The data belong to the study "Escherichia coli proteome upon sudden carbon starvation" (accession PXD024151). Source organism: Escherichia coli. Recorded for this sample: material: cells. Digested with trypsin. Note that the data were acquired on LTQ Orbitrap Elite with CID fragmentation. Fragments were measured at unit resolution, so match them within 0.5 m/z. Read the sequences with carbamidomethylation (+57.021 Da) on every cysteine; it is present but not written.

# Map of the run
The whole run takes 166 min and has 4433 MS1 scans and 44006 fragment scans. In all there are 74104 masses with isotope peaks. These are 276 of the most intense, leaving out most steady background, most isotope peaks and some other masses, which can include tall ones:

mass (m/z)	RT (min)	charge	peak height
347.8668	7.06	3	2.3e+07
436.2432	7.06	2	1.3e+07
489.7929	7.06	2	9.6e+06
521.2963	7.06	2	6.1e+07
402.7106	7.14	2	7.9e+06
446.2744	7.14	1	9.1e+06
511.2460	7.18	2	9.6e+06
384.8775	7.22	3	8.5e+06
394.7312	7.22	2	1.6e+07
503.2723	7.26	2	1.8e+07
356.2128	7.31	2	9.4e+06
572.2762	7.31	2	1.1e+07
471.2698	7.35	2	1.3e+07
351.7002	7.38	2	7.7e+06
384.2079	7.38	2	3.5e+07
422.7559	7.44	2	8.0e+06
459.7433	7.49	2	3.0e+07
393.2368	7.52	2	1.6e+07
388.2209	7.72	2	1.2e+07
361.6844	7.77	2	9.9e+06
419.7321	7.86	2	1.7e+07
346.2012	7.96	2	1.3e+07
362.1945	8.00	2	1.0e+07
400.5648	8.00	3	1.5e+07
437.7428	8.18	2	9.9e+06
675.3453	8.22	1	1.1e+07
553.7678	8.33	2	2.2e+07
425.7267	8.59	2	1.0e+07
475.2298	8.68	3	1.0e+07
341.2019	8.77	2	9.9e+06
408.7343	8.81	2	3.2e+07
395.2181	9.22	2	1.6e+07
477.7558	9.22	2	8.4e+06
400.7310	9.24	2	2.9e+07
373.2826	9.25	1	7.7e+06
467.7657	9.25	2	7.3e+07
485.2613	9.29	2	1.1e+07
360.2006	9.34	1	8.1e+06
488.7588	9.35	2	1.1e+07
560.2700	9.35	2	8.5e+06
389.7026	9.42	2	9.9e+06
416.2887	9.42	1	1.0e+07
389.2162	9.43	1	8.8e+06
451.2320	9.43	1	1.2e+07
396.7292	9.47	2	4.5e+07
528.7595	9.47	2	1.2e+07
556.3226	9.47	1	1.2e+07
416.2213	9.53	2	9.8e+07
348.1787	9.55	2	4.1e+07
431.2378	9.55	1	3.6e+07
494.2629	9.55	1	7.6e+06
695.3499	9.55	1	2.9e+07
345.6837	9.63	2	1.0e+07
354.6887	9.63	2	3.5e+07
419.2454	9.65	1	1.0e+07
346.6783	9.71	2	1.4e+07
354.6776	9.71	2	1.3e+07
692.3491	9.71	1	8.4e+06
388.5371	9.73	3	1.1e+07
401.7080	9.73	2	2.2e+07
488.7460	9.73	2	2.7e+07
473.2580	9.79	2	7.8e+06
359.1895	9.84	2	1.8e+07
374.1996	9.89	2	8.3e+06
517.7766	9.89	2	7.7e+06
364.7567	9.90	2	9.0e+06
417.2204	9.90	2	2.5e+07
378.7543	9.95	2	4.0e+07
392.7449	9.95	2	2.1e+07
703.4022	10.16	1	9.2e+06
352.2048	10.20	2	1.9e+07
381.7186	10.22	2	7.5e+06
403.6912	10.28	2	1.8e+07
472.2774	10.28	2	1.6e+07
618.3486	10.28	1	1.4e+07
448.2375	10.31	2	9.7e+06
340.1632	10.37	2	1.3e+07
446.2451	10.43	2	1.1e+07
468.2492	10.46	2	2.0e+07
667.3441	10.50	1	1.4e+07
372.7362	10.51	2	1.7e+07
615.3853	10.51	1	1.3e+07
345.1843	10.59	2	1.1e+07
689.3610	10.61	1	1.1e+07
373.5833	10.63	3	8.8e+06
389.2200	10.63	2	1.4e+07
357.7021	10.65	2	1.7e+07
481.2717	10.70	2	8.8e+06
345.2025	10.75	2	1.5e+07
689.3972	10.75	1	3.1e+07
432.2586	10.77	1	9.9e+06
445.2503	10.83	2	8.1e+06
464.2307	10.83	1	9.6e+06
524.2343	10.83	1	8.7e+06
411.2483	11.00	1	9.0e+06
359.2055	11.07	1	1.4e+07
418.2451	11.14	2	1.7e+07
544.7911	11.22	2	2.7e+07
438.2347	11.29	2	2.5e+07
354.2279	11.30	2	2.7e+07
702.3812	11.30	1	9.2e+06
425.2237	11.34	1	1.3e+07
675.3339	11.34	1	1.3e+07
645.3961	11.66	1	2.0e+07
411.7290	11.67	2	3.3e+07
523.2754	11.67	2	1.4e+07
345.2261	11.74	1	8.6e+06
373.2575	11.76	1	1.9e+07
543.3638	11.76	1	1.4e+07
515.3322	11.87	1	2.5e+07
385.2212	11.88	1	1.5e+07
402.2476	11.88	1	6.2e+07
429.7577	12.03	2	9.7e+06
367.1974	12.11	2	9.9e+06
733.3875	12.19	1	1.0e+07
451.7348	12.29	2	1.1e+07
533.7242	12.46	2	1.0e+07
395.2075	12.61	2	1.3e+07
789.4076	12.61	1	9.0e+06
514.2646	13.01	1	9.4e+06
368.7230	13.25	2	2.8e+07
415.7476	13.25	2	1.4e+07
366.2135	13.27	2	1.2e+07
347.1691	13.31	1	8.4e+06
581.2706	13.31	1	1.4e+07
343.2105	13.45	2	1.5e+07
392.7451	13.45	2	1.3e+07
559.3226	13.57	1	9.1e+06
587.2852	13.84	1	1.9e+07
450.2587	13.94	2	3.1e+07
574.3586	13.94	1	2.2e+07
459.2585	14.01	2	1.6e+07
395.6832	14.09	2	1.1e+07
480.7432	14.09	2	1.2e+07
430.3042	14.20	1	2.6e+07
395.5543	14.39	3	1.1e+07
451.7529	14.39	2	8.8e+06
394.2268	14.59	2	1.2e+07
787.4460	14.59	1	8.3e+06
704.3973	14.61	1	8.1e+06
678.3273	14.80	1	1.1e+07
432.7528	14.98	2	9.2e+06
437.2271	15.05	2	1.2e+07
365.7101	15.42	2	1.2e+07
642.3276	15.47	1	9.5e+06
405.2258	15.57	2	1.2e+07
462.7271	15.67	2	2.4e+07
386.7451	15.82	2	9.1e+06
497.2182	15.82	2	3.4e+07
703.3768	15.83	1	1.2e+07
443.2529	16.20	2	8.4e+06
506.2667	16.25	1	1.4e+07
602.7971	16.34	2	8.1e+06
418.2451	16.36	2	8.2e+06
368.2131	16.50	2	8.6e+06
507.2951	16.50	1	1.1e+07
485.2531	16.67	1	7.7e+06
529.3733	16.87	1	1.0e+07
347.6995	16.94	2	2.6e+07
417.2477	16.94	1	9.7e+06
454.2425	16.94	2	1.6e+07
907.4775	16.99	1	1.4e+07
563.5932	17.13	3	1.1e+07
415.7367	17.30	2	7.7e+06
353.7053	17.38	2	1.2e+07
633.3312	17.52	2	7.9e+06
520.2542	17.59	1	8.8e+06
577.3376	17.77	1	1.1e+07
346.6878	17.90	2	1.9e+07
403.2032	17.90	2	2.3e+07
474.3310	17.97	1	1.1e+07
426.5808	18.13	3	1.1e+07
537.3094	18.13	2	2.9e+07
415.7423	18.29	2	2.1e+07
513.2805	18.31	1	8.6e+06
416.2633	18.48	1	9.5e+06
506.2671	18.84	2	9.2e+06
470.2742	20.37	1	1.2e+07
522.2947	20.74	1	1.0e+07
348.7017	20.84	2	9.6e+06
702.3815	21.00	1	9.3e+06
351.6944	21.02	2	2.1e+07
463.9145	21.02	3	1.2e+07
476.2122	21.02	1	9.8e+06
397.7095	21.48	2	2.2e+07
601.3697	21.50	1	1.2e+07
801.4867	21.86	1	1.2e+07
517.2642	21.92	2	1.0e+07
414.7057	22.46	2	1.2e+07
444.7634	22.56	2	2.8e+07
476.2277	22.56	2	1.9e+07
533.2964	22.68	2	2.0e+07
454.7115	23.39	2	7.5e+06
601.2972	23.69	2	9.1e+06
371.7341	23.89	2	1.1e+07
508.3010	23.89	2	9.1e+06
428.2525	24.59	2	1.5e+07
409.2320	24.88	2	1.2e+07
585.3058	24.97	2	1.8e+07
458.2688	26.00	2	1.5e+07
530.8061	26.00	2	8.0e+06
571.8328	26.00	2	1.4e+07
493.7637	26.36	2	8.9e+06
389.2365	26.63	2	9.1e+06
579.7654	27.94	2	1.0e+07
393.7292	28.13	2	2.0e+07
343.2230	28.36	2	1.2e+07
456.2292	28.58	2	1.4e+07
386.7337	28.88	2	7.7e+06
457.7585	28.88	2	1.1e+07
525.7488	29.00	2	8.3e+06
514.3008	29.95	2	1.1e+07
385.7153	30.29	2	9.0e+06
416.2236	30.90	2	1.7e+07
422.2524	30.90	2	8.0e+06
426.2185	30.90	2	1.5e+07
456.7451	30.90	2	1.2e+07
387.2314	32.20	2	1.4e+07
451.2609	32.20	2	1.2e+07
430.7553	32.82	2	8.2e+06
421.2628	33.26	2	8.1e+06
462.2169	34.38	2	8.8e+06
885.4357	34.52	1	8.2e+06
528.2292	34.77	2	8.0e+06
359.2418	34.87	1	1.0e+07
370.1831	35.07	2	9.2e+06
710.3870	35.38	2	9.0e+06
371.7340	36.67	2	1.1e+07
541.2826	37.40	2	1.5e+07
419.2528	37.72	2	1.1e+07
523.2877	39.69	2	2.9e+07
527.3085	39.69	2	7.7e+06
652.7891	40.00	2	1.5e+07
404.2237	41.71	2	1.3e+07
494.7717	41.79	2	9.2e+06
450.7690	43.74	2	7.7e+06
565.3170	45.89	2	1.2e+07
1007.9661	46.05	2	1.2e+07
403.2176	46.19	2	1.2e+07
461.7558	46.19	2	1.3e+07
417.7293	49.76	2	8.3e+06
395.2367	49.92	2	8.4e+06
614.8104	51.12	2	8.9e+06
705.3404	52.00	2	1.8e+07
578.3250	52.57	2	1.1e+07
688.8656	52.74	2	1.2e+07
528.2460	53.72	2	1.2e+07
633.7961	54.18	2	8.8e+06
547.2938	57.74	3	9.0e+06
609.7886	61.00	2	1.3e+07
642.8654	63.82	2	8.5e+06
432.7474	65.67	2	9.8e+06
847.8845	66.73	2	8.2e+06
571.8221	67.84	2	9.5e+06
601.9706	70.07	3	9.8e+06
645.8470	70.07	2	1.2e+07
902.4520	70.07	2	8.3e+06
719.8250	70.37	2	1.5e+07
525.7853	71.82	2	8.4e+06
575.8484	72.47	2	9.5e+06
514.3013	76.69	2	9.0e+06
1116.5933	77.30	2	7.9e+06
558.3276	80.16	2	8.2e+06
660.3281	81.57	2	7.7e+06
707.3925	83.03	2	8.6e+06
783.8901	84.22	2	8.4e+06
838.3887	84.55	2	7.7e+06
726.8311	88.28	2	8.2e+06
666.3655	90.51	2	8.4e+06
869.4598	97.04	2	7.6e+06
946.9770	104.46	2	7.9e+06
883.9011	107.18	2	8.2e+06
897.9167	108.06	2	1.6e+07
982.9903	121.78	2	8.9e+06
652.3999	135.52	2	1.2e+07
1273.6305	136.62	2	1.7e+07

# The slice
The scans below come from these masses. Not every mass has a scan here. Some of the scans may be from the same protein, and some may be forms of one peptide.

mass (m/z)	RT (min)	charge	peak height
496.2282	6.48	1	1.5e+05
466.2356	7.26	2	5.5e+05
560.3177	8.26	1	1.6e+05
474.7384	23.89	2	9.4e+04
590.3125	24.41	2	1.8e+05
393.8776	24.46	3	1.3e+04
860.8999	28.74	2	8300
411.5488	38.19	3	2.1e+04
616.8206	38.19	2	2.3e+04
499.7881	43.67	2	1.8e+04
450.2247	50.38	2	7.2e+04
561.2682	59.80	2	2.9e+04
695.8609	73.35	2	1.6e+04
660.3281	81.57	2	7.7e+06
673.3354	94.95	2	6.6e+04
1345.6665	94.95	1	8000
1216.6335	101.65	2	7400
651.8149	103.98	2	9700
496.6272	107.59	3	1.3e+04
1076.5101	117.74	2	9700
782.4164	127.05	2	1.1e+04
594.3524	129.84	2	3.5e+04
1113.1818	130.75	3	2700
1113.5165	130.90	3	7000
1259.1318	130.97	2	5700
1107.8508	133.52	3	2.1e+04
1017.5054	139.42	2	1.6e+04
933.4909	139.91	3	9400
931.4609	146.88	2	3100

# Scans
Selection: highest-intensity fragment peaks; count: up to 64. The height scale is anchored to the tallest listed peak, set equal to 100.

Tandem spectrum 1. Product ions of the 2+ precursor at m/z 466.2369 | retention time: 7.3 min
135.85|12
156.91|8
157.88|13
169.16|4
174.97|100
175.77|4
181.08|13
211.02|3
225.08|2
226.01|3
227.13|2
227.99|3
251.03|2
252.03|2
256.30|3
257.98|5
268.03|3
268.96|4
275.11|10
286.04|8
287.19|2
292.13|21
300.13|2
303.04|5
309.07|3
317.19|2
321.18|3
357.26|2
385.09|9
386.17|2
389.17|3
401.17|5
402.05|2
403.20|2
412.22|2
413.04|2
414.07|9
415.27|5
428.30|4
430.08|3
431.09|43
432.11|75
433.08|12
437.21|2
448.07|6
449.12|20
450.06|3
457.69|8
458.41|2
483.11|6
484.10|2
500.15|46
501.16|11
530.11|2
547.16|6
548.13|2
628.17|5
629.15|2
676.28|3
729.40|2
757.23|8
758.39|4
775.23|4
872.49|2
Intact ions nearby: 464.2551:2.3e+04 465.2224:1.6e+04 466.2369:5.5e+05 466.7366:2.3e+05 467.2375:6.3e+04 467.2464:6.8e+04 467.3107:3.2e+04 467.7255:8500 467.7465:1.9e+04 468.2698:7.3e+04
Likeliest peptide: RVEDQER (confidence 0.99)
Annotated peaks:
m/z 174.97: y1+
m/z 432.11: y3+
m/z 547.16: y4+
m/z 676.28: y5+
m/z 775.23: y6+
m/z 385.09: b3+
m/z 500.15: b4+
m/z 628.17: b5+
m/z 286.04: y2-H2O+
m/z 414.07: y3-H2O+
m/z 530.11: y4-NH3+
m/z 483.11: b4-NH3+
m/z 227.99: a2+
m/z 386.17: b3+ isotope
m/z 433.08: y3+ isotope
m/z 484.10: b4-NH3+ isotope
m/z 501.16: b4+ isotope
m/z 548.13: y4+ isotope
m/z 629.15: b5+ isotope

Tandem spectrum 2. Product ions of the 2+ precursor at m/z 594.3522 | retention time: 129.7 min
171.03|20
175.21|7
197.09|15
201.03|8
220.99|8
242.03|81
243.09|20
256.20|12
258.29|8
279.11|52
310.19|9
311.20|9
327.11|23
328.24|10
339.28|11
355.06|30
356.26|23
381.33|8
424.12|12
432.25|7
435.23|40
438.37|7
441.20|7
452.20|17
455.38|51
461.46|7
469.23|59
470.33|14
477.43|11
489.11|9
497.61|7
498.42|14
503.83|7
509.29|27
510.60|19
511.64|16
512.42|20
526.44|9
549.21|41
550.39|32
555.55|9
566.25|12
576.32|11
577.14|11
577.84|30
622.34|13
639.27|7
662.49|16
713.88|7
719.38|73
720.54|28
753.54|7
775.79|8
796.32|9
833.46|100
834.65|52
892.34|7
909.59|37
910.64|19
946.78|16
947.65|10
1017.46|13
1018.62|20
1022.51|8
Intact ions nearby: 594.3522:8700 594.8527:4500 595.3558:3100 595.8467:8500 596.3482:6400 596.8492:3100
Likeliest peptide: VAALNGLNRLF (confidence 0.99)
Annotated peaks:
m/z 279.11: y2+
m/z 435.23: y3+
m/z 549.21: y4+
m/z 662.49: y5+
m/z 719.38: y6+
m/z 833.46: y7+
m/z 1017.46: y9+
m/z 171.03: b2+
m/z 242.03: b3+
m/z 355.06: b4+
m/z 469.23: b5+
m/z 639.27: b7+
m/z 753.54: b8+
m/z 909.59: b9+
m/z 455.38: b9++
m/z 1022.51: b10+
m/z 452.20: b5-NH3+
m/z 622.34: b7-NH3+
m/z 892.34: b9-NH3+
m/z 327.11: a4+
m/z 441.20: a5+
m/z 509.29: y9++ or b6-NH3+
m/z 470.33: b5+ isotope
m/z 720.54: y6+ isotope
m/z 834.65: y7+ isotope
m/z 910.64: b9+ isotope

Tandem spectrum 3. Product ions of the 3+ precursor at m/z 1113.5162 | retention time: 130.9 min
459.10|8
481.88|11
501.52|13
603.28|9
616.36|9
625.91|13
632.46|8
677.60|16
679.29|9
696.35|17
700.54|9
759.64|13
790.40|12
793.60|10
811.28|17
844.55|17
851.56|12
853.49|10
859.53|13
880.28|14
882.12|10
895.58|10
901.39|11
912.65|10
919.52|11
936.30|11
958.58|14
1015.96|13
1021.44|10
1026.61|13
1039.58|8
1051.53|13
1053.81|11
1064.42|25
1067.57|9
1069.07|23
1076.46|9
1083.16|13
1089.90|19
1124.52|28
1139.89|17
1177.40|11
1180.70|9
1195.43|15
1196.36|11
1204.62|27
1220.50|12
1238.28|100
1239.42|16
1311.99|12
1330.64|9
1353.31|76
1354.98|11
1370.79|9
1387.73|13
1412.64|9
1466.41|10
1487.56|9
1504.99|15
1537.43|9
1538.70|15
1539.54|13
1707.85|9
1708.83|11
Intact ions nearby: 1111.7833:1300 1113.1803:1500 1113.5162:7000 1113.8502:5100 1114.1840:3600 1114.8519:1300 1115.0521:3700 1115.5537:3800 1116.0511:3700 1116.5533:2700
Likeliest peptide: ITDFQDYQAIIGHQAVALDPNDTDQM[Oxidation]DMR via the M+1 peak (confidence 0.90)
Annotated peaks:
m/z 696.35: y5+
m/z 811.28: y6+
m/z 1238.28: y10+
m/z 1353.31: y11+
m/z 1466.41: y12+
m/z 1537.43: y13+
m/z 1504.99: y26++
m/z 1195.43: b10+
m/z 851.56: b15++
m/z 901.39: b16++
m/z 936.30: b17++
m/z 459.10: b4-H2O+
m/z 1064.42: b9-H2O+
m/z 1177.40: b10-H2O+
m/z 1204.62: b22-H2O++
m/z 1196.36: b10+ isotope
m/z 1239.42: y10+ isotope

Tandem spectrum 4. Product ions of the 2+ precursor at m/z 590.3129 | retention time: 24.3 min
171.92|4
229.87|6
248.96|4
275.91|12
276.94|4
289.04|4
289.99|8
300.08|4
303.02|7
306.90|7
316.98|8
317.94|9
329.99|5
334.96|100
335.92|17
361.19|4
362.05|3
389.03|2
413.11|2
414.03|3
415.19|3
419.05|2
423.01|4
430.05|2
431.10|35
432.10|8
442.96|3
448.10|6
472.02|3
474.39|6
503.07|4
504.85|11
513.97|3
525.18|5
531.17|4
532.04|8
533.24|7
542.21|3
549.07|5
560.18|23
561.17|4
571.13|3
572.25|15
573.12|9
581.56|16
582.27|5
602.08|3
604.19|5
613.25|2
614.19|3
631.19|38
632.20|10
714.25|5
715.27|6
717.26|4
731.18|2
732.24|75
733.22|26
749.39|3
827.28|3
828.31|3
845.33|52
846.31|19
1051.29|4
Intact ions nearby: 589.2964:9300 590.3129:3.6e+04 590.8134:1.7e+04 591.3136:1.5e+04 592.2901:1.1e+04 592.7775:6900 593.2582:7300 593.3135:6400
Likeliest peptide: NGYLTAEQRK (confidence 0.99)
Annotated peaks:
m/z 303.02: y2+
m/z 431.10: y3+
m/z 560.18: y4+
m/z 631.19: y5+
m/z 732.24: y6+
m/z 845.33: y7+
m/z 504.85: y8++
m/z 171.92: b2+
m/z 334.96: b3+
m/z 448.10: b4+
m/z 549.07: b5+
m/z 413.11: y3-H2O+
m/z 542.21: y4-H2O+
m/z 613.25: y5-H2O+
m/z 614.19: y5-NH3+
m/z 714.25: y6-H2O+
m/z 715.27: y6-NH3+
m/z 827.28: y7-H2O+
m/z 828.31: y7-NH3+
m/z 316.98: b3-H2O+
m/z 317.94: b3-NH3+
m/z 430.05: b4-H2O+
m/z 531.17: b5-H2O+
m/z 532.04: b5-NH3+
m/z 602.08: b6-H2O+
m/z 731.18: b7-H2O+
m/z 432.10: y3+ isotope
m/z 561.17: y4+ isotope
m/z 632.20: y5+ isotope
m/z 733.22: y6+ isotope
m/z 846.31: y7+ isotope

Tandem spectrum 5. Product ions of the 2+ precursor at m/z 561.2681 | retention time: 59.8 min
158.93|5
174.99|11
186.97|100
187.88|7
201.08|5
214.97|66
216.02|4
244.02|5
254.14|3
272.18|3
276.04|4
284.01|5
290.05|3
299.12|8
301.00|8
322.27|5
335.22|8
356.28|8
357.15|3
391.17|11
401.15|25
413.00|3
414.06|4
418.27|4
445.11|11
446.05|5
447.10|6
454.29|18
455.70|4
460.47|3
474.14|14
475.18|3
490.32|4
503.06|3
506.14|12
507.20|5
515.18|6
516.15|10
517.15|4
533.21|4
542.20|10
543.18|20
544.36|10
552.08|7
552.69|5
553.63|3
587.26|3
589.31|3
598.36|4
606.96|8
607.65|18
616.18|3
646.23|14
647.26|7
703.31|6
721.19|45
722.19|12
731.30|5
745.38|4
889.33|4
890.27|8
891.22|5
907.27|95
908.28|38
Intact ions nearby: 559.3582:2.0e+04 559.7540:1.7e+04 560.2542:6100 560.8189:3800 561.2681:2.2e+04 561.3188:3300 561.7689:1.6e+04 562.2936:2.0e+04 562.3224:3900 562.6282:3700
Likeliest peptide: TLWNTDTDR (confidence 0.99)
Annotated peaks:
m/z 174.99: y1+
m/z 290.05: y2+
m/z 391.17: y3+
m/z 506.14: y4+
m/z 721.19: y6+
m/z 907.27: y7+
m/z 454.29: y7++
m/z 214.97: b2+
m/z 401.15: b3+
m/z 515.18: b4+
m/z 616.18: b5+
m/z 731.30: b6+
m/z 889.33: y7-H2O+
m/z 890.27: y7-NH3+
m/z 445.11: y7-H2O++
m/z 186.97: a2+
m/z 158.93: imm W
m/z 507.20: y4+ isotope
m/z 722.19: y6+ isotope
m/z 891.22: y7-NH3+ isotope
m/z 908.28: y7+ isotope

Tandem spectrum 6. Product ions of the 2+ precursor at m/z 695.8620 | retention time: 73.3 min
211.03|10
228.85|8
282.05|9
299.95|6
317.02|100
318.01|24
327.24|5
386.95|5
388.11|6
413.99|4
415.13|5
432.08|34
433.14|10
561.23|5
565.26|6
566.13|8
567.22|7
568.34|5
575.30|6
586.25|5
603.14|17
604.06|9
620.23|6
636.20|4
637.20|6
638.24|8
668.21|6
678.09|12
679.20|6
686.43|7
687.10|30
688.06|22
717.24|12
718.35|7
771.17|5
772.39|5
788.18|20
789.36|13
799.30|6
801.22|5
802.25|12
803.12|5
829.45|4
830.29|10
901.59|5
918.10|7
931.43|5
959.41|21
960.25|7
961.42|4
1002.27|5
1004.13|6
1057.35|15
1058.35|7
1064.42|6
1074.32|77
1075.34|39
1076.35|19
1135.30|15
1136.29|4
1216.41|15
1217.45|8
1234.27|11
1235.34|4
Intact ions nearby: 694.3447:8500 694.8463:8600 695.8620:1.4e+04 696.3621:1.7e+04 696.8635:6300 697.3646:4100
Likeliest peptide: RVAFENIEDAAR (confidence 0.99)
Annotated peaks:
m/z 317.02: y3+
m/z 432.08: y4+
m/z 561.23: y5+
m/z 788.18: y7+
m/z 1064.42: y9+
m/z 1135.30: y10+
m/z 603.14: b5+
m/z 717.24: b6+
m/z 830.29: b7+
m/z 959.41: b8+
m/z 1074.32: b9+
m/z 1216.41: b11+
m/z 299.95: y3-NH3+
m/z 413.99: y4-H2O+
m/z 771.17: y7-NH3+
m/z 586.25: b5-NH3+
m/z 1057.35: b9-NH3+
m/z 575.30: a5+
m/z 802.25: a7+
m/z 433.14: y4+ isotope
m/z 604.06: b5+ isotope
m/z 718.35: b6+ isotope
m/z 789.36: y7+ isotope
m/z 960.25: b8+ isotope
m/z 1058.35: b9-NH3+ isotope
m/z 1075.34: b9+ isotope
m/z 1136.29: y10+ isotope

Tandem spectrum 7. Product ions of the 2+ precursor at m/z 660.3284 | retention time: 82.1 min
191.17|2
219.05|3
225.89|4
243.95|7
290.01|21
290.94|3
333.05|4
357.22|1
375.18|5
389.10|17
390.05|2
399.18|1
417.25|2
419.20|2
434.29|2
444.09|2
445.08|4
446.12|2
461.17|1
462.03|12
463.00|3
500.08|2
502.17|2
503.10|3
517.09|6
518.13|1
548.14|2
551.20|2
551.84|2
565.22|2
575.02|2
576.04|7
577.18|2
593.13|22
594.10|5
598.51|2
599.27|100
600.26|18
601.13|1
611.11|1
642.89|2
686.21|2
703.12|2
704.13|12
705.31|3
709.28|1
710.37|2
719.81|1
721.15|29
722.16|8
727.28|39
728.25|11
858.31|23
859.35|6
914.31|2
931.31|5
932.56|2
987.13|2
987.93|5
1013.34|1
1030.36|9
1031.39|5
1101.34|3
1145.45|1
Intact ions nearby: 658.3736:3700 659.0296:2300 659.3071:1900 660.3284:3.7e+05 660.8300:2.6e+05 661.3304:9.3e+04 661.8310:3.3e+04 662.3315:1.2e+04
Likeliest peptide: AFNEMQPIVDR (confidence 0.99)
Annotated peaks:
m/z 290.01: y2+
m/z 389.10: y3+
m/z 502.17: y4+
m/z 599.27: y5+
m/z 727.28: y6+
m/z 858.31: y7+
m/z 1101.34: y9+
m/z 551.20: y9++
m/z 219.05: b2+
m/z 333.05: b3+
m/z 462.03: b4+
m/z 593.13: b5+
m/z 721.15: b6+
m/z 931.31: b8+
m/z 1030.36: b9+
m/z 1145.45: b10+
m/z 710.37: y6-NH3+
m/z 444.09: b4-H2O+
m/z 445.08: b4-NH3+
m/z 576.04: b5-NH3+
m/z 704.13: b6-NH3+
m/z 914.31: b8-NH3+
m/z 390.05: y3+ isotope
m/z 463.00: b4+ isotope
m/z 577.18: b5-NH3+ isotope
m/z 594.10: b5+ isotope
m/z 600.26: y5+ isotope
m/z 705.31: b6-NH3+ isotope
m/z 722.16: b6+ isotope
m/z 728.25: y6+ isotope
m/z 859.35: y7+ isotope
m/z 1031.39: b9+ isotope

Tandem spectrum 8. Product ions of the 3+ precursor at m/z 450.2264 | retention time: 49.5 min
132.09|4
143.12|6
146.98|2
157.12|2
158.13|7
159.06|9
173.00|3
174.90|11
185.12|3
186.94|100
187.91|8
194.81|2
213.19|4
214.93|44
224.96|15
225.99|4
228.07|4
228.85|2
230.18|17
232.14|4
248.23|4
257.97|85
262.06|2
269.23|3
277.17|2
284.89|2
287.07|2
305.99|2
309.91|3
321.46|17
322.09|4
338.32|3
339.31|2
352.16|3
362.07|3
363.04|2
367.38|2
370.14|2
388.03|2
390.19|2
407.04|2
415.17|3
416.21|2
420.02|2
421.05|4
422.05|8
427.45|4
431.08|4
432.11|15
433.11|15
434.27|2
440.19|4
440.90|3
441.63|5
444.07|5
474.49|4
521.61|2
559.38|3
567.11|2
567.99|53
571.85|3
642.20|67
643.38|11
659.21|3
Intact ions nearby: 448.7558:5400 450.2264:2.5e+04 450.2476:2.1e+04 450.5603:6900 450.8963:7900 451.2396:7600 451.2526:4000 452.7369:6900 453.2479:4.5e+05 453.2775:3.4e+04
Likeliest peptide: not identified

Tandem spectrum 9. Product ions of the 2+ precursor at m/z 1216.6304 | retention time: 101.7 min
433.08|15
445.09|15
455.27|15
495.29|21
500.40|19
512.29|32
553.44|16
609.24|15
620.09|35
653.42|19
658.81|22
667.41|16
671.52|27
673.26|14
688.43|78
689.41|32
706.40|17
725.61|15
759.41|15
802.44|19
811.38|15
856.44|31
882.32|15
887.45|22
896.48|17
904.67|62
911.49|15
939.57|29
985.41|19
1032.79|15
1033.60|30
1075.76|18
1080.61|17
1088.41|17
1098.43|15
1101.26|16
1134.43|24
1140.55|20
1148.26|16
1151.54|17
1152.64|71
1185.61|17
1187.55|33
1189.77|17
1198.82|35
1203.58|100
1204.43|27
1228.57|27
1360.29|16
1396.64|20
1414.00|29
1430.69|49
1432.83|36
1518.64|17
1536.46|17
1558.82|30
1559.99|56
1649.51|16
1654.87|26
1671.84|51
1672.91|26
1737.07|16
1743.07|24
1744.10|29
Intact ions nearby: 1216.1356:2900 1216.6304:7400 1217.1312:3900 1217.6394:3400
Likeliest peptide: TGNTDSLALQNIGLETDSRGQLK via the M+1 peak (confidence 0.90)
Annotated peaks:
m/z 445.09: y4+
m/z 688.43: y6+
m/z 904.67: y8+
m/z 1033.60: y9+
m/z 1203.58: y11+
m/z 658.81: y12++
m/z 1430.69: y13+
m/z 1558.82: y14+
m/z 1671.84: y15+
m/z 1743.07: y16+
m/z 1228.57: b12+
m/z 887.45: y8-NH3+
m/z 1185.61: y11-H2O+
m/z 1654.87: y15-NH3+
m/z 856.44: b9-NH3+
m/z 1098.43: b11-NH3+
m/z 1204.43: y11+ isotope
m/z 1672.91: y15+ isotope

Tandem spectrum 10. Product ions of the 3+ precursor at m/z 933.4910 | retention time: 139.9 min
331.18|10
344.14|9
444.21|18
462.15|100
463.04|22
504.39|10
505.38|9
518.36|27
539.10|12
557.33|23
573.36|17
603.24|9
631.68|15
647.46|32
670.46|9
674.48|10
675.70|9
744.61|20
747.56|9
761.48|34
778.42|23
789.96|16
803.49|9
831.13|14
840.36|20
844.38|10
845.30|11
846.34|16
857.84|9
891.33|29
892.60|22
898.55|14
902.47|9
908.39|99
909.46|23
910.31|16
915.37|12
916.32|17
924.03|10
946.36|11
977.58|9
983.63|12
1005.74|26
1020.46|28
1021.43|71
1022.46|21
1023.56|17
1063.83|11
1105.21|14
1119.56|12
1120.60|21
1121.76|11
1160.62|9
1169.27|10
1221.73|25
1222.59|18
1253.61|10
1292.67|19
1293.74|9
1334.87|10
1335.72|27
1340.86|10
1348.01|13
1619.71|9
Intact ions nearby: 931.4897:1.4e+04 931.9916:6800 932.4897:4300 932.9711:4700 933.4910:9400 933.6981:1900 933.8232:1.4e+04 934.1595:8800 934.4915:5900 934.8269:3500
Likeliest peptide: STLLHLLGGLDTPTSGDVIFNGQPMSK (confidence 0.99)
Annotated peaks:
m/z 462.15: y4+
m/z 647.46: y6+
m/z 761.48: y7+
m/z 908.39: y8+
m/z 1021.43: y9+
m/z 1292.67: y12+
m/z 778.42: b7+
m/z 892.60: b9+
m/z 1005.74: b10+
m/z 1221.73: b12+
m/z 946.36: b19++
m/z 1105.21: b22++
m/z 1169.27: b23++
m/z 444.21: y4-H2O+
m/z 573.36: y5-NH3+
m/z 831.13: b17-H2O++ or y16-H2O++
m/z 840.36: b17++ or y16++
m/z 1120.60: y10+ or b11+
m/z 463.04: y4+ isotope
m/z 909.46: y8+ isotope
m/z 1022.46: y9+ isotope
m/z 1222.59: b12+ isotope
m/z 1293.74: y12+ isotope

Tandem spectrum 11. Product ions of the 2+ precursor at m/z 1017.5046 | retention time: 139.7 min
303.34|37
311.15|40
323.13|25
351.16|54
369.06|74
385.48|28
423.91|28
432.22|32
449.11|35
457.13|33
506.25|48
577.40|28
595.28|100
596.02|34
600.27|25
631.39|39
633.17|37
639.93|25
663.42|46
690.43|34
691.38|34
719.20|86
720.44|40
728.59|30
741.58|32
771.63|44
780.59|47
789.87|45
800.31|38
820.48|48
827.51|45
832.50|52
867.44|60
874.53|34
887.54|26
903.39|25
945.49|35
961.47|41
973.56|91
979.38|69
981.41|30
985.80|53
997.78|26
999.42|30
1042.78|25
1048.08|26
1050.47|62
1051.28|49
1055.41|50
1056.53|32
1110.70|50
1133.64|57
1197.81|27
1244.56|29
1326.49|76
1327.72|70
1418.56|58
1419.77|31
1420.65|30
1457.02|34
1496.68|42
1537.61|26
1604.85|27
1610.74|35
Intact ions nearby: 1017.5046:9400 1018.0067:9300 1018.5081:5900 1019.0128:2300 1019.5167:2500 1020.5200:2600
Likeliest peptide: [Gln->pyro-Glu]-QAQINGLEM[Oxidation]AFLSAEEKR (confidence 0.99)
Annotated peaks:
m/z 303.34: y2+
m/z 432.22: y3+
m/z 719.20: y6+
m/z 832.50: y7+
m/z 979.38: y8+
m/z 1050.47: y9+
m/z 1197.81: y10+
m/z 1326.49: y11+
m/z 1496.68: y13+
m/z 1610.74: y14+
m/z 311.15: b3+
m/z 423.91: b4+
m/z 595.28: b6+
m/z 1055.41: b10+
m/z 577.40: b6-H2O+
m/z 1051.28: y9+ isotope
m/z 1056.53: b10+ isotope

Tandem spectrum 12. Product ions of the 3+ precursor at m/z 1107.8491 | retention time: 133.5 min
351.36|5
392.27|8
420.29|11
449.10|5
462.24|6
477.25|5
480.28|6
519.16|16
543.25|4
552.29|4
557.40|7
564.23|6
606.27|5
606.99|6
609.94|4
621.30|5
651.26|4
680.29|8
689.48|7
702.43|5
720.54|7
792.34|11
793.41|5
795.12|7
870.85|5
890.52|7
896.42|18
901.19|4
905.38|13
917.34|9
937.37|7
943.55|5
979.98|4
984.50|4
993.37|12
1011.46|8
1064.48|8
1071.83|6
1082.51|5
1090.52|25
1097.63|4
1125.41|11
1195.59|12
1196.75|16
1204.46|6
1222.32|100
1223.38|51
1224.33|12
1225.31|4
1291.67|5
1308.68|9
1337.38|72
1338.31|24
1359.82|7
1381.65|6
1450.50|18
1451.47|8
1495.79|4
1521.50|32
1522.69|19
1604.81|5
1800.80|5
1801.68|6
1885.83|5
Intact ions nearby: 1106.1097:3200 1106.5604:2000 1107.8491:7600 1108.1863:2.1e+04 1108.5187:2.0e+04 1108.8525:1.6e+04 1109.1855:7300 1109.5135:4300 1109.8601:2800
Likeliest peptide: ITDFQDYQAIIGHQAVALDPNDTDQMDMR (confidence 0.99)
Annotated peaks:
m/z 552.29: y4+
m/z 680.29: y5+
m/z 795.12: y6+
m/z 896.42: y7+
m/z 1125.41: y9+
m/z 1222.32: y10+
m/z 1337.38: y11+
m/z 1450.50: y12+
m/z 1521.50: y13+
m/z 1604.81: y28++
m/z 477.25: b4+
m/z 1082.51: b9+
m/z 1195.59: b10+
m/z 1308.68: b11+
m/z 1800.80: b16+
m/z 702.43: b6-H2O+
m/z 1291.67: b11-NH3+
m/z 1011.46: y8+ or b8+
m/z 1090.52: b20-NH3++ or b20-H2O++
m/z 1223.38: y10+ isotope
m/z 1338.31: y11+ isotope
m/z 1522.69: y13+ isotope
m/z 1801.68: b16+ isotope

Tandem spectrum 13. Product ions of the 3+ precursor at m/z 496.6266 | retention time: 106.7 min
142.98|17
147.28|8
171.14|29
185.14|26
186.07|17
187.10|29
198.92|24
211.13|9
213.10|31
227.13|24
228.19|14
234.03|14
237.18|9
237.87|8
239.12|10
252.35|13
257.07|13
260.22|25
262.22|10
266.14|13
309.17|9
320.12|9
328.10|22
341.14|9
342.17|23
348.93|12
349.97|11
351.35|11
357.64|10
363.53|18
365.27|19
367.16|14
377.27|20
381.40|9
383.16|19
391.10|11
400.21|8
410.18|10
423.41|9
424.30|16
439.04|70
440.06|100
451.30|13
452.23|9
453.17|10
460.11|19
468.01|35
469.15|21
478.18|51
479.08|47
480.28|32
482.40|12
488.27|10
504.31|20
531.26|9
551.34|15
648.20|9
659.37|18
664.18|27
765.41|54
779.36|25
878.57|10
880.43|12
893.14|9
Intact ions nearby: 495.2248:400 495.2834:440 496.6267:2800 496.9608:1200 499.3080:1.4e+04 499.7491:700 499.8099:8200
Likeliest peptide: IAIISLPGISMASSK (confidence 0.30)
Annotated peaks:
m/z 147.28: y1+
m/z 234.03: y2+
m/z 439.04: y9++
m/z 185.14: b2+
m/z 765.41: b8+
m/z 878.57: b9+
m/z 440.06: b9++

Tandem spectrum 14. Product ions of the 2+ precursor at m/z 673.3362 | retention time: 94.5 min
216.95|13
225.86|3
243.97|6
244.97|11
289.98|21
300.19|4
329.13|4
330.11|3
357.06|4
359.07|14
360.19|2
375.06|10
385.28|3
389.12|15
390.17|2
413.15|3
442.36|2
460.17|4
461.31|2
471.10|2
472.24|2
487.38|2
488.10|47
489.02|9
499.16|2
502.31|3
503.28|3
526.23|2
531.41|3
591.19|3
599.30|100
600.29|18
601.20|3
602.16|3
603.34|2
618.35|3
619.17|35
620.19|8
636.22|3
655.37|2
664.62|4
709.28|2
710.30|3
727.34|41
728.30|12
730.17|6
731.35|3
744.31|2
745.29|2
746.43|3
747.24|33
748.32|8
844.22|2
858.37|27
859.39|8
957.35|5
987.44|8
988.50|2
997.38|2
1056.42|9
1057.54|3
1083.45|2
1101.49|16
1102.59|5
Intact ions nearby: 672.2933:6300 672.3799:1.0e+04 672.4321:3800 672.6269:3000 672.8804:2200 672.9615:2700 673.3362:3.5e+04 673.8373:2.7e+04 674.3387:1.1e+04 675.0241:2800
Compared with scan 7, this peptide measures about 26.02 Da heavier. Shared peaks include scan 7's y2+, y3+, y4+, y5+, y6+, y7+ and y9+. Shifted by that mass: that scan's b2+ to 244.97, b3+ to 359.07, b4+ to 488.10, b5+ to 619.17, b6+ to 747.24.
Likeliest peptide: [Delta:H(2)C(2)]-AFNEMQPIVDR (confidence 0.90)
Annotated peaks:
m/z 289.98: y2+
m/z 389.12: y3+
m/z 502.31: y4+
m/z 599.30: y5+
m/z 300.19: y5++
m/z 727.34: y6+
m/z 858.37: y7+
m/z 987.44: y8+
m/z 1101.49: y9+
m/z 244.97: b2+
m/z 359.07: b3+
m/z 488.10: b4+
m/z 619.17: b5+
m/z 747.24: b6+
m/z 844.22: b7+
m/z 957.35: b8+
m/z 1056.42: b9+
m/z 709.28: y6-H2O+
m/z 710.30: y6-NH3+
m/z 1083.45: y9-H2O+
m/z 471.10: b4-NH3+
m/z 730.17: b6-NH3+
m/z 216.95: a2+
m/z 460.17: a4+
m/z 591.19: a5+
m/z 360.19: b3+ isotope
m/z 390.17: y3+ isotope
m/z 489.02: b4+ isotope
m/z 600.29: y5+ isotope
m/z 620.19: b5+ isotope
m/z 728.30: y6+ isotope
m/z 731.35: b6-NH3+ isotope
m/z 748.32: b6+ isotope
m/z 859.39: y7+ isotope
m/z 988.50: y8+ isotope
m/z 1057.54: b9+ isotope
m/z 1102.59: y9+ isotope

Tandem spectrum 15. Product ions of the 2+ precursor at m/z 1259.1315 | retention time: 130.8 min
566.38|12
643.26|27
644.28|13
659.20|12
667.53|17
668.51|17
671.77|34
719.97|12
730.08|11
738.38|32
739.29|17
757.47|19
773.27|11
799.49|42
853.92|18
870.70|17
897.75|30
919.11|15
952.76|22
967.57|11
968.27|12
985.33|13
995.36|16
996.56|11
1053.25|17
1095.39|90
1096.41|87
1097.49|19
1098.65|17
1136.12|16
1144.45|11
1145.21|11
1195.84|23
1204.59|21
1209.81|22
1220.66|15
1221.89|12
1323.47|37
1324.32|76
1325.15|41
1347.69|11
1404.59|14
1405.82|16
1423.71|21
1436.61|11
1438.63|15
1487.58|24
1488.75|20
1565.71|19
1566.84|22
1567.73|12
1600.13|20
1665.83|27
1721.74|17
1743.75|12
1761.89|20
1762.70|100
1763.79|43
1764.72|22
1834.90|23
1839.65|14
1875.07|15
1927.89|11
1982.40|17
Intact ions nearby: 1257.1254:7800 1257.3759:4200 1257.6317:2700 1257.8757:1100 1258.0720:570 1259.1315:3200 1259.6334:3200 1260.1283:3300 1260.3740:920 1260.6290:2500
Likeliest peptide: ETPQTQAPVEIDIPEAQGGFFSR (confidence 0.90)
Annotated peaks:
m/z 1095.39: y10+
m/z 1323.47: y12+
m/z 1436.61: y13+
m/z 1565.71: y14+
m/z 1761.89: y16+
m/z 1743.75: y16-H2O+
m/z 738.38: b7-H2O+
m/z 1404.59: b13-H2O+
m/z 1566.84: y14+ isotope

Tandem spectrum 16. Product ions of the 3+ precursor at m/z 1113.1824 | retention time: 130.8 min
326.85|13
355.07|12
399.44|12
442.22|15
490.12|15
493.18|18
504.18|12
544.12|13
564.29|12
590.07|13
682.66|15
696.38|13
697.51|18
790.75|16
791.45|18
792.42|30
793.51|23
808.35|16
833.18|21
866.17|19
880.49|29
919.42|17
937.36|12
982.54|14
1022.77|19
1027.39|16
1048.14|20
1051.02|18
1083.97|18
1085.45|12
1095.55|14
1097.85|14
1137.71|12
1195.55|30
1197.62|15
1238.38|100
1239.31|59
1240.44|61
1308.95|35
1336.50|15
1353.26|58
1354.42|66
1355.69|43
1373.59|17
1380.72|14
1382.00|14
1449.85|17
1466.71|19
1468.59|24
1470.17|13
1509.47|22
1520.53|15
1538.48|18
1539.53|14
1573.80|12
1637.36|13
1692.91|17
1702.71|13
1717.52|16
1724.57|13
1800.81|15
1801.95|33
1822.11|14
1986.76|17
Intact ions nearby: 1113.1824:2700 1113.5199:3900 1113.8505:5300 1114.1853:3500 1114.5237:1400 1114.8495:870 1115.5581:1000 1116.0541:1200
Likeliest peptide: ITDFQDYQAIIGHQAVALDPNDTDQM[Oxidation]DMR (confidence 0.50) or ITDFQDYQAIIGHQAVALDPNDTDQMDM[Oxidation]R (confidence 0.40)
The fragments leave the site open.
Annotated peaks for the first candidate:
m/z 696.38: y5+
m/z 1027.39: y8+
m/z 1238.38: y10+
m/z 1353.26: y11+
m/z 1466.71: y12+
m/z 1195.55: b10+
m/z 1800.81: b16+
m/z 1051.02: b19++
m/z 1336.50: y11-NH3+
m/z 1520.53: y13-NH3+
m/z 1239.31: y10+ isotope

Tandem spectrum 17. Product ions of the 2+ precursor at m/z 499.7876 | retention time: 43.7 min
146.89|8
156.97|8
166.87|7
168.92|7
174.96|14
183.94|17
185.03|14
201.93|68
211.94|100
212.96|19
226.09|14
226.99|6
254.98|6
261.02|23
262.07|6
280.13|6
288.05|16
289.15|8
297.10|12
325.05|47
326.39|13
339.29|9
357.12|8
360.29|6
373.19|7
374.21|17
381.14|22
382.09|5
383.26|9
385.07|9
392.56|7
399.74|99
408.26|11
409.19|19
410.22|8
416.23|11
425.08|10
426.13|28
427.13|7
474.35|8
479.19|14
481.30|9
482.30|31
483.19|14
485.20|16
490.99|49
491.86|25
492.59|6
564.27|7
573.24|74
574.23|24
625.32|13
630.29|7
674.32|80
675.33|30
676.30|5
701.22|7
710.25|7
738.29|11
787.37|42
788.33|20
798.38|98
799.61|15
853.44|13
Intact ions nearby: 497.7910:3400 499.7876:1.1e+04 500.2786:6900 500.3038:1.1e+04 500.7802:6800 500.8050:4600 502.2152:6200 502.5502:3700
Likeliest peptide: [Delta:H(2)C(2)]-ANLTAQINK (confidence 0.85)
Annotated peaks:
m/z 146.89: y1+
m/z 261.02: y2+
m/z 374.21: y3+
m/z 573.24: y5+
m/z 674.32: y6+
m/z 787.37: y7+
m/z 211.94: b2+
m/z 325.05: b3+
m/z 426.13: b4+
m/z 625.32: b6+
m/z 738.29: b7+
m/z 357.12: y3-NH3+
m/z 485.20: y4-NH3+
m/z 409.19: b4-NH3+
m/z 479.19: b5-H2O+
m/z 183.94: a2+
m/z 297.10: a3+
m/z 710.25: a7+
m/z 490.99: p-H2O++
m/z 427.13: b4+ isotope
m/z 574.23: y5+ isotope
m/z 675.33: y6+ isotope
m/z 788.33: y7+ isotope

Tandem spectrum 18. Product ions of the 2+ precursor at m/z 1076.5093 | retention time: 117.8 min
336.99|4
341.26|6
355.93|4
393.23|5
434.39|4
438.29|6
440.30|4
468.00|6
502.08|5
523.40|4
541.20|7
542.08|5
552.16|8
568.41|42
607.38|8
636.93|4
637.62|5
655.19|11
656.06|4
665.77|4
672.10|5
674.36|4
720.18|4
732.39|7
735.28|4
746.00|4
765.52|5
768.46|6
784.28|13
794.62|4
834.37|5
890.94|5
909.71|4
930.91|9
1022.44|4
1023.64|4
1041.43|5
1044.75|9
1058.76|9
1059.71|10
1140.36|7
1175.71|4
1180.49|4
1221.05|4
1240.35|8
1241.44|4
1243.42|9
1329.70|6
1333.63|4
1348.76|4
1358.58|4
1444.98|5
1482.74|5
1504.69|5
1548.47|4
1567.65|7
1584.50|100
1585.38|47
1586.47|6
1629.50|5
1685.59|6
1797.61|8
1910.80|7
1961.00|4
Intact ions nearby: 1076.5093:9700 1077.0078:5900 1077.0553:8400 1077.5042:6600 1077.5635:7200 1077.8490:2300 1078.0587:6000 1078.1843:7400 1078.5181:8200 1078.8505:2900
Likeliest peptide: IQINVPEDNDM[Oxidation]VLGMYER (confidence 0.95) or IQINVPEDNDMVLGM[Oxidation]YER (confidence 0.05)
The fragments leave the site open.
Annotated peaks for the first candidate:
m/z 655.19: y5+
m/z 768.46: y6+
m/z 1243.42: y10+
m/z 1358.58: y11+
m/z 1584.50: y13+
m/z 1797.61: y15+
m/z 1910.80: y16+
m/z 568.41: b5+
m/z 1685.59: b15+
m/z 1567.65: y13-NH3+
m/z 336.99: b3-H2O+
m/z 784.28: y13-H2O++ or y13-NH3++
m/z 656.06: y5+ isotope
m/z 1585.38: y13+ isotope

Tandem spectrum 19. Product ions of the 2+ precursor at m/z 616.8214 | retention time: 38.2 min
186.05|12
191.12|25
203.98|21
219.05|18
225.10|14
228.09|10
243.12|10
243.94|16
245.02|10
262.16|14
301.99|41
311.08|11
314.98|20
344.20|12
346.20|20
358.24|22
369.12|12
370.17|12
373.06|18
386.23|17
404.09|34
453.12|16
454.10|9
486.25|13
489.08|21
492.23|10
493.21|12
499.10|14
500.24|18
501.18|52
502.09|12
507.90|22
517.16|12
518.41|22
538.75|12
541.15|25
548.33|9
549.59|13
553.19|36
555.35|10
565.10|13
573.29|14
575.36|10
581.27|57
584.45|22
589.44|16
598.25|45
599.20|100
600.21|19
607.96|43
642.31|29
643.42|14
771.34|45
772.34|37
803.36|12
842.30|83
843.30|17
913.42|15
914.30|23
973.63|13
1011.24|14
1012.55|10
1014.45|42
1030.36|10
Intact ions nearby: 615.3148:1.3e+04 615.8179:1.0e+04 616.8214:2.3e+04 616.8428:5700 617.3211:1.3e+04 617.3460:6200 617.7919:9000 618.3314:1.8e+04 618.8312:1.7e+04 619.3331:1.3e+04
Likeliest peptide: AFTAAETHSIGK (confidence 0.99)
Annotated peaks:
m/z 203.98: y2+
m/z 404.09: y4+
m/z 541.15: y5+
m/z 642.31: y6+
m/z 771.34: y7+
m/z 842.30: y8+
m/z 913.42: y9+
m/z 1014.45: y10+
m/z 581.27: y11++
m/z 219.05: b2+
m/z 186.05: y2-H2O+
m/z 301.99: b3-H2O+
m/z 373.06: b4-H2O+
m/z 607.96: p-H2O++
m/z 643.42: y6+ isotope
m/z 843.30: y8+ isotope

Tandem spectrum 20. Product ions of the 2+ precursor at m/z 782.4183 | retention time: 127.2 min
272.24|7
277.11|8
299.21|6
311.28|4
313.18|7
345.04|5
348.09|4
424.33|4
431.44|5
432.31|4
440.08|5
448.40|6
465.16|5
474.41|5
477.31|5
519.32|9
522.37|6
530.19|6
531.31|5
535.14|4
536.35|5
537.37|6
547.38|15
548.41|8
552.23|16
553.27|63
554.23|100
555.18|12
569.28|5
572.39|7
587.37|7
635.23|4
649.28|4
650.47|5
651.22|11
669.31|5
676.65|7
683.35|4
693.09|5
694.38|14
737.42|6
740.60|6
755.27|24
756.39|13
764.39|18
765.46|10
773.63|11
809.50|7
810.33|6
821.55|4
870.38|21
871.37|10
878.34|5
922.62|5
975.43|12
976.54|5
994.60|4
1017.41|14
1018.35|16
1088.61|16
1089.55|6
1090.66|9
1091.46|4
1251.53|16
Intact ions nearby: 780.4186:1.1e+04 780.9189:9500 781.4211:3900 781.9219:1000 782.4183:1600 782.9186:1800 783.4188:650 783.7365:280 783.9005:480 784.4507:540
Likeliest peptide: AQLYAFDPALEGLR (confidence 0.99)
Annotated peaks:
m/z 345.04: y3+
m/z 474.41: y4+
m/z 587.37: y5+
m/z 755.27: y7+
m/z 870.38: y8+
m/z 1017.41: y9+
m/z 1088.61: y10+
m/z 1251.53: y11+
m/z 313.18: b3+
m/z 547.38: b5+
m/z 694.38: b6+
m/z 809.50: b7+
m/z 1090.66: b10+
m/z 569.28: y5-H2O+
m/z 737.42: y7-H2O+
m/z 530.19: b5-NH3+
m/z 448.40: a4+
m/z 519.32: a5+
m/z 773.63: p-H2O++
m/z 756.39: y7+ isotope
m/z 871.37: y8+ isotope
m/z 1089.55: y10+ isotope
m/z 1091.46: b10+ isotope

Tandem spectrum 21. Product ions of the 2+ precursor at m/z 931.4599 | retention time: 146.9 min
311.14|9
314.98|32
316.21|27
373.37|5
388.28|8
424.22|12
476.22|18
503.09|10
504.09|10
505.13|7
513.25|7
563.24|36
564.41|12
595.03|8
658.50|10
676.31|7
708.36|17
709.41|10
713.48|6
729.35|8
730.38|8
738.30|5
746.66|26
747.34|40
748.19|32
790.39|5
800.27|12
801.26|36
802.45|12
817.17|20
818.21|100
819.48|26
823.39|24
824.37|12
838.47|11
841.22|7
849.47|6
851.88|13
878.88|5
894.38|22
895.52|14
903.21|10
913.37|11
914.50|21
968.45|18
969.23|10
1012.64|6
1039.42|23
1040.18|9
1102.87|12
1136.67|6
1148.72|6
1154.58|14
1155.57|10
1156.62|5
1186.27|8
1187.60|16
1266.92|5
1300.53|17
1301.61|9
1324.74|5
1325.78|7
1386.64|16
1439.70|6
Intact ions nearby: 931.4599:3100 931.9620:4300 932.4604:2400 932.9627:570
Relative to scan 11, the neutral mass is about 172.09 Da lighter. Recurring here: that scan's b3+ and b4+. Shifted by that mass: that scan's y11+ to 1154.58 (y10+ here), y13+ to 1324.74 (y12+ here).
Likeliest peptide: [Gln->pyro-Glu]-QAQINGLEMAFLSAEEK (confidence 0.99)
Annotated peaks:
m/z 476.22: y4+
m/z 563.24: y5+
m/z 676.31: y6+
m/z 823.39: y7+
m/z 894.38: y8+
m/z 513.25: y9++
m/z 1154.58: y10+
m/z 1324.74: y12+
m/z 311.14: b3+
m/z 424.22: b4+
m/z 708.36: b7+
m/z 968.45: b9+
m/z 1039.42: b10+
m/z 1386.64: b13+
m/z 1439.70: b14-H2O+
m/z 564.41: y5+ isotope
m/z 824.37: y7+ isotope
m/z 895.52: y8+ isotope
m/z 1155.57: y10+ isotope

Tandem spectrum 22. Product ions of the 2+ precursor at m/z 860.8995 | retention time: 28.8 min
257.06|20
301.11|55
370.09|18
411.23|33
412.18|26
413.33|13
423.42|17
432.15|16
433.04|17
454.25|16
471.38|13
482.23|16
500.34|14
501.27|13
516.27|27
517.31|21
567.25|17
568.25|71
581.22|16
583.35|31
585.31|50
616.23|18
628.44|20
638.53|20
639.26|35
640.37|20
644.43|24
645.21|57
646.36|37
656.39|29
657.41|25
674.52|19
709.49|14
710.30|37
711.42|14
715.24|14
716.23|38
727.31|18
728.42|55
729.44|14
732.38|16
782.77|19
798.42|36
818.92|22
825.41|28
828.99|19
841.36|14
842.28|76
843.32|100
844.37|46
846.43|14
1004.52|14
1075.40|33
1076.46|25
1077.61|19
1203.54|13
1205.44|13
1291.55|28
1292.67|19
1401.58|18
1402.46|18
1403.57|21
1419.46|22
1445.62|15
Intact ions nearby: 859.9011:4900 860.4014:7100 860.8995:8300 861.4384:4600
Likeliest peptide: no reliable match

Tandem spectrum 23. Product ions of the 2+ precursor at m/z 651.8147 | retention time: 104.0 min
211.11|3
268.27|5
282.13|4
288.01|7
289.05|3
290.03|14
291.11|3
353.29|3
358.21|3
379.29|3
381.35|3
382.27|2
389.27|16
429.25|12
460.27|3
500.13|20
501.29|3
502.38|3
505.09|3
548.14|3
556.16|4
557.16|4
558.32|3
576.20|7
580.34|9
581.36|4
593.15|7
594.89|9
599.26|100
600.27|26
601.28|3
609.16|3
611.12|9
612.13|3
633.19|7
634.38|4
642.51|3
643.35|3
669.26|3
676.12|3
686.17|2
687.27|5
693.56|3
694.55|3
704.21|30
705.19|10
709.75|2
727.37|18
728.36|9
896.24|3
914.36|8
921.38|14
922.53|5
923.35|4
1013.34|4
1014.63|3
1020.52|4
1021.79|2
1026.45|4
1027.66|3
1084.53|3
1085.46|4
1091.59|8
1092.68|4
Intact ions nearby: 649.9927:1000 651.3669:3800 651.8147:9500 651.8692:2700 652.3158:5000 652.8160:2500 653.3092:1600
Relative to scan 7, the neutral mass is about 17.03 Da lighter. Shared peaks include that scan's y2+, y3+, y5+ and y6+. Moved by the same mass: that scan's b5+ to 576.20, b6+ to 704.21, b8+ to 914.36, b9+ to 1013.34, y9+ to 1084.53.
Likeliest peptide: AFN[Ammonia-loss]EMQPIVDR (confidence 0.70)
Annotated peaks:
m/z 290.03: y2+
m/z 389.27: y3+
m/z 599.26: y5+
m/z 727.37: y6+
m/z 1084.53: y9+
m/z 576.20: b5+
m/z 704.21: b6+
m/z 914.36: b8+
m/z 1013.34: b9+
m/z 686.17: b6-H2O+
m/z 687.27: b6-NH3+
m/z 288.01: a3+
m/z 548.14: a5+
m/z 600.27: y5+ isotope
m/z 705.19: b6+ isotope
m/z 728.36: y6+ isotope

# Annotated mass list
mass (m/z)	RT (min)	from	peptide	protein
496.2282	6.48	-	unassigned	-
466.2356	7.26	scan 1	RVEDQER	asnB
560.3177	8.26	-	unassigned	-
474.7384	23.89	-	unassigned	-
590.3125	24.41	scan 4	NGYLTAEQRK	panC
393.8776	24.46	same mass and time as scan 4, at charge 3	NGYLTAEQRK	panC
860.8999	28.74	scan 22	unassigned	-
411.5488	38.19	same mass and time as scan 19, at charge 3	AFTAAETHSIGK	yraQ
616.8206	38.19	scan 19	AFTAAETHSIGK	yraQ
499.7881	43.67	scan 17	[Delta:H(2)C(2)]-ANLTAQINK	rpsT
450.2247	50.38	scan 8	unassigned	-
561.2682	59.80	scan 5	TLWNTDTDR	lptF
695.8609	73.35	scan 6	RVAFENIEDAAR	add
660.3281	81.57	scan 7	AFNEMQPIVDR	rpsT
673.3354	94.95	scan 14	[Delta:H(2)C(2)]-AFNEMQPIVDR	rpsT
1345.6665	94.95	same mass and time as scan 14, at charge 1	[Delta:H(2)C(2)]-AFNEMQPIVDR	rpsT
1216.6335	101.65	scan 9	TGNTDSLALQNIGLETDSRGQLK via the M+1 peak	sthA
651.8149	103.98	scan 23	AFN[Ammonia-loss]EMQPIVDR (uncertain)	rpsT, if the peptide is right
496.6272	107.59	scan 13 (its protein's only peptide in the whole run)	IAIISLPGISMASSK (only a guess)	Uncharacterized protein (Q8XC81), if the peptide is right (rests on one peptide)
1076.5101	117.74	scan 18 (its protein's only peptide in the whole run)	IQINVPEDNDM[Oxidation]VLGMYER (site uncertain)	ypeA (rests on one peptide)
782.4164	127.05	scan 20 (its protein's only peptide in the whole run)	AQLYAFDPALEGLR	trhO (rests on one peptide)
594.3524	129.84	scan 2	VAALNGLNRLF	sthA
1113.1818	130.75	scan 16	ITDFQDYQAIIGHQAVALDPNDTDQM[Oxidation]DMR (site uncertain)	lptF
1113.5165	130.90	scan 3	ITDFQDYQAIIGHQAVALDPNDTDQM[Oxidation]DMR via the M+1 peak	lptF
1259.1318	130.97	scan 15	ETPQTQAPVEIDIPEAQGGFFSR	yraQ
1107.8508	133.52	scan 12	ITDFQDYQAIIGHQAVALDPNDTDQMDMR	lptF
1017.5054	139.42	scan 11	[Gln->pyro-Glu]-QAQINGLEM[Oxidation]AFLSAEEKR	add
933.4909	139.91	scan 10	STLLHLLGGLDTPTSGDVIFNGQPMSK	lolD
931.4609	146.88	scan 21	[Gln->pyro-Glu]-QAQINGLEMAFLSAEEK	add

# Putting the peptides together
- Scans 2 and 9: 2 peptides of Soluble pyridine nucleotide transhydrogenase (sthA, P27306). These scans cover residues 272-294 and 456-466 of its 466 residues.
- Scans 3, 5, 12 and 16: 2 peptides of Lipopolysaccharide export system permease protein LptF (lptF, P0AFA0). These scans cover residues 224-261 of its 366 residues.
- Scans 6, 11 and 21: 3 peptides of Adenosine deaminase (add, P22333). These scans cover residues 78-89 and 307-324 of its 333 residues.
- Scans 7, 14 and 17: 2 peptides of Small ribosomal subunit protein bS20 (rpsT, P0A7U9). These scans cover residues 50-60 and 77-85 of its 87 residues. Scan 23 may belong here too.
- Scans 15 and 19: 2 peptides of UPF0718 protein YraQ (yraQ, P45468). These scans cover residues 41-52 and 197-219 of its 346 residues.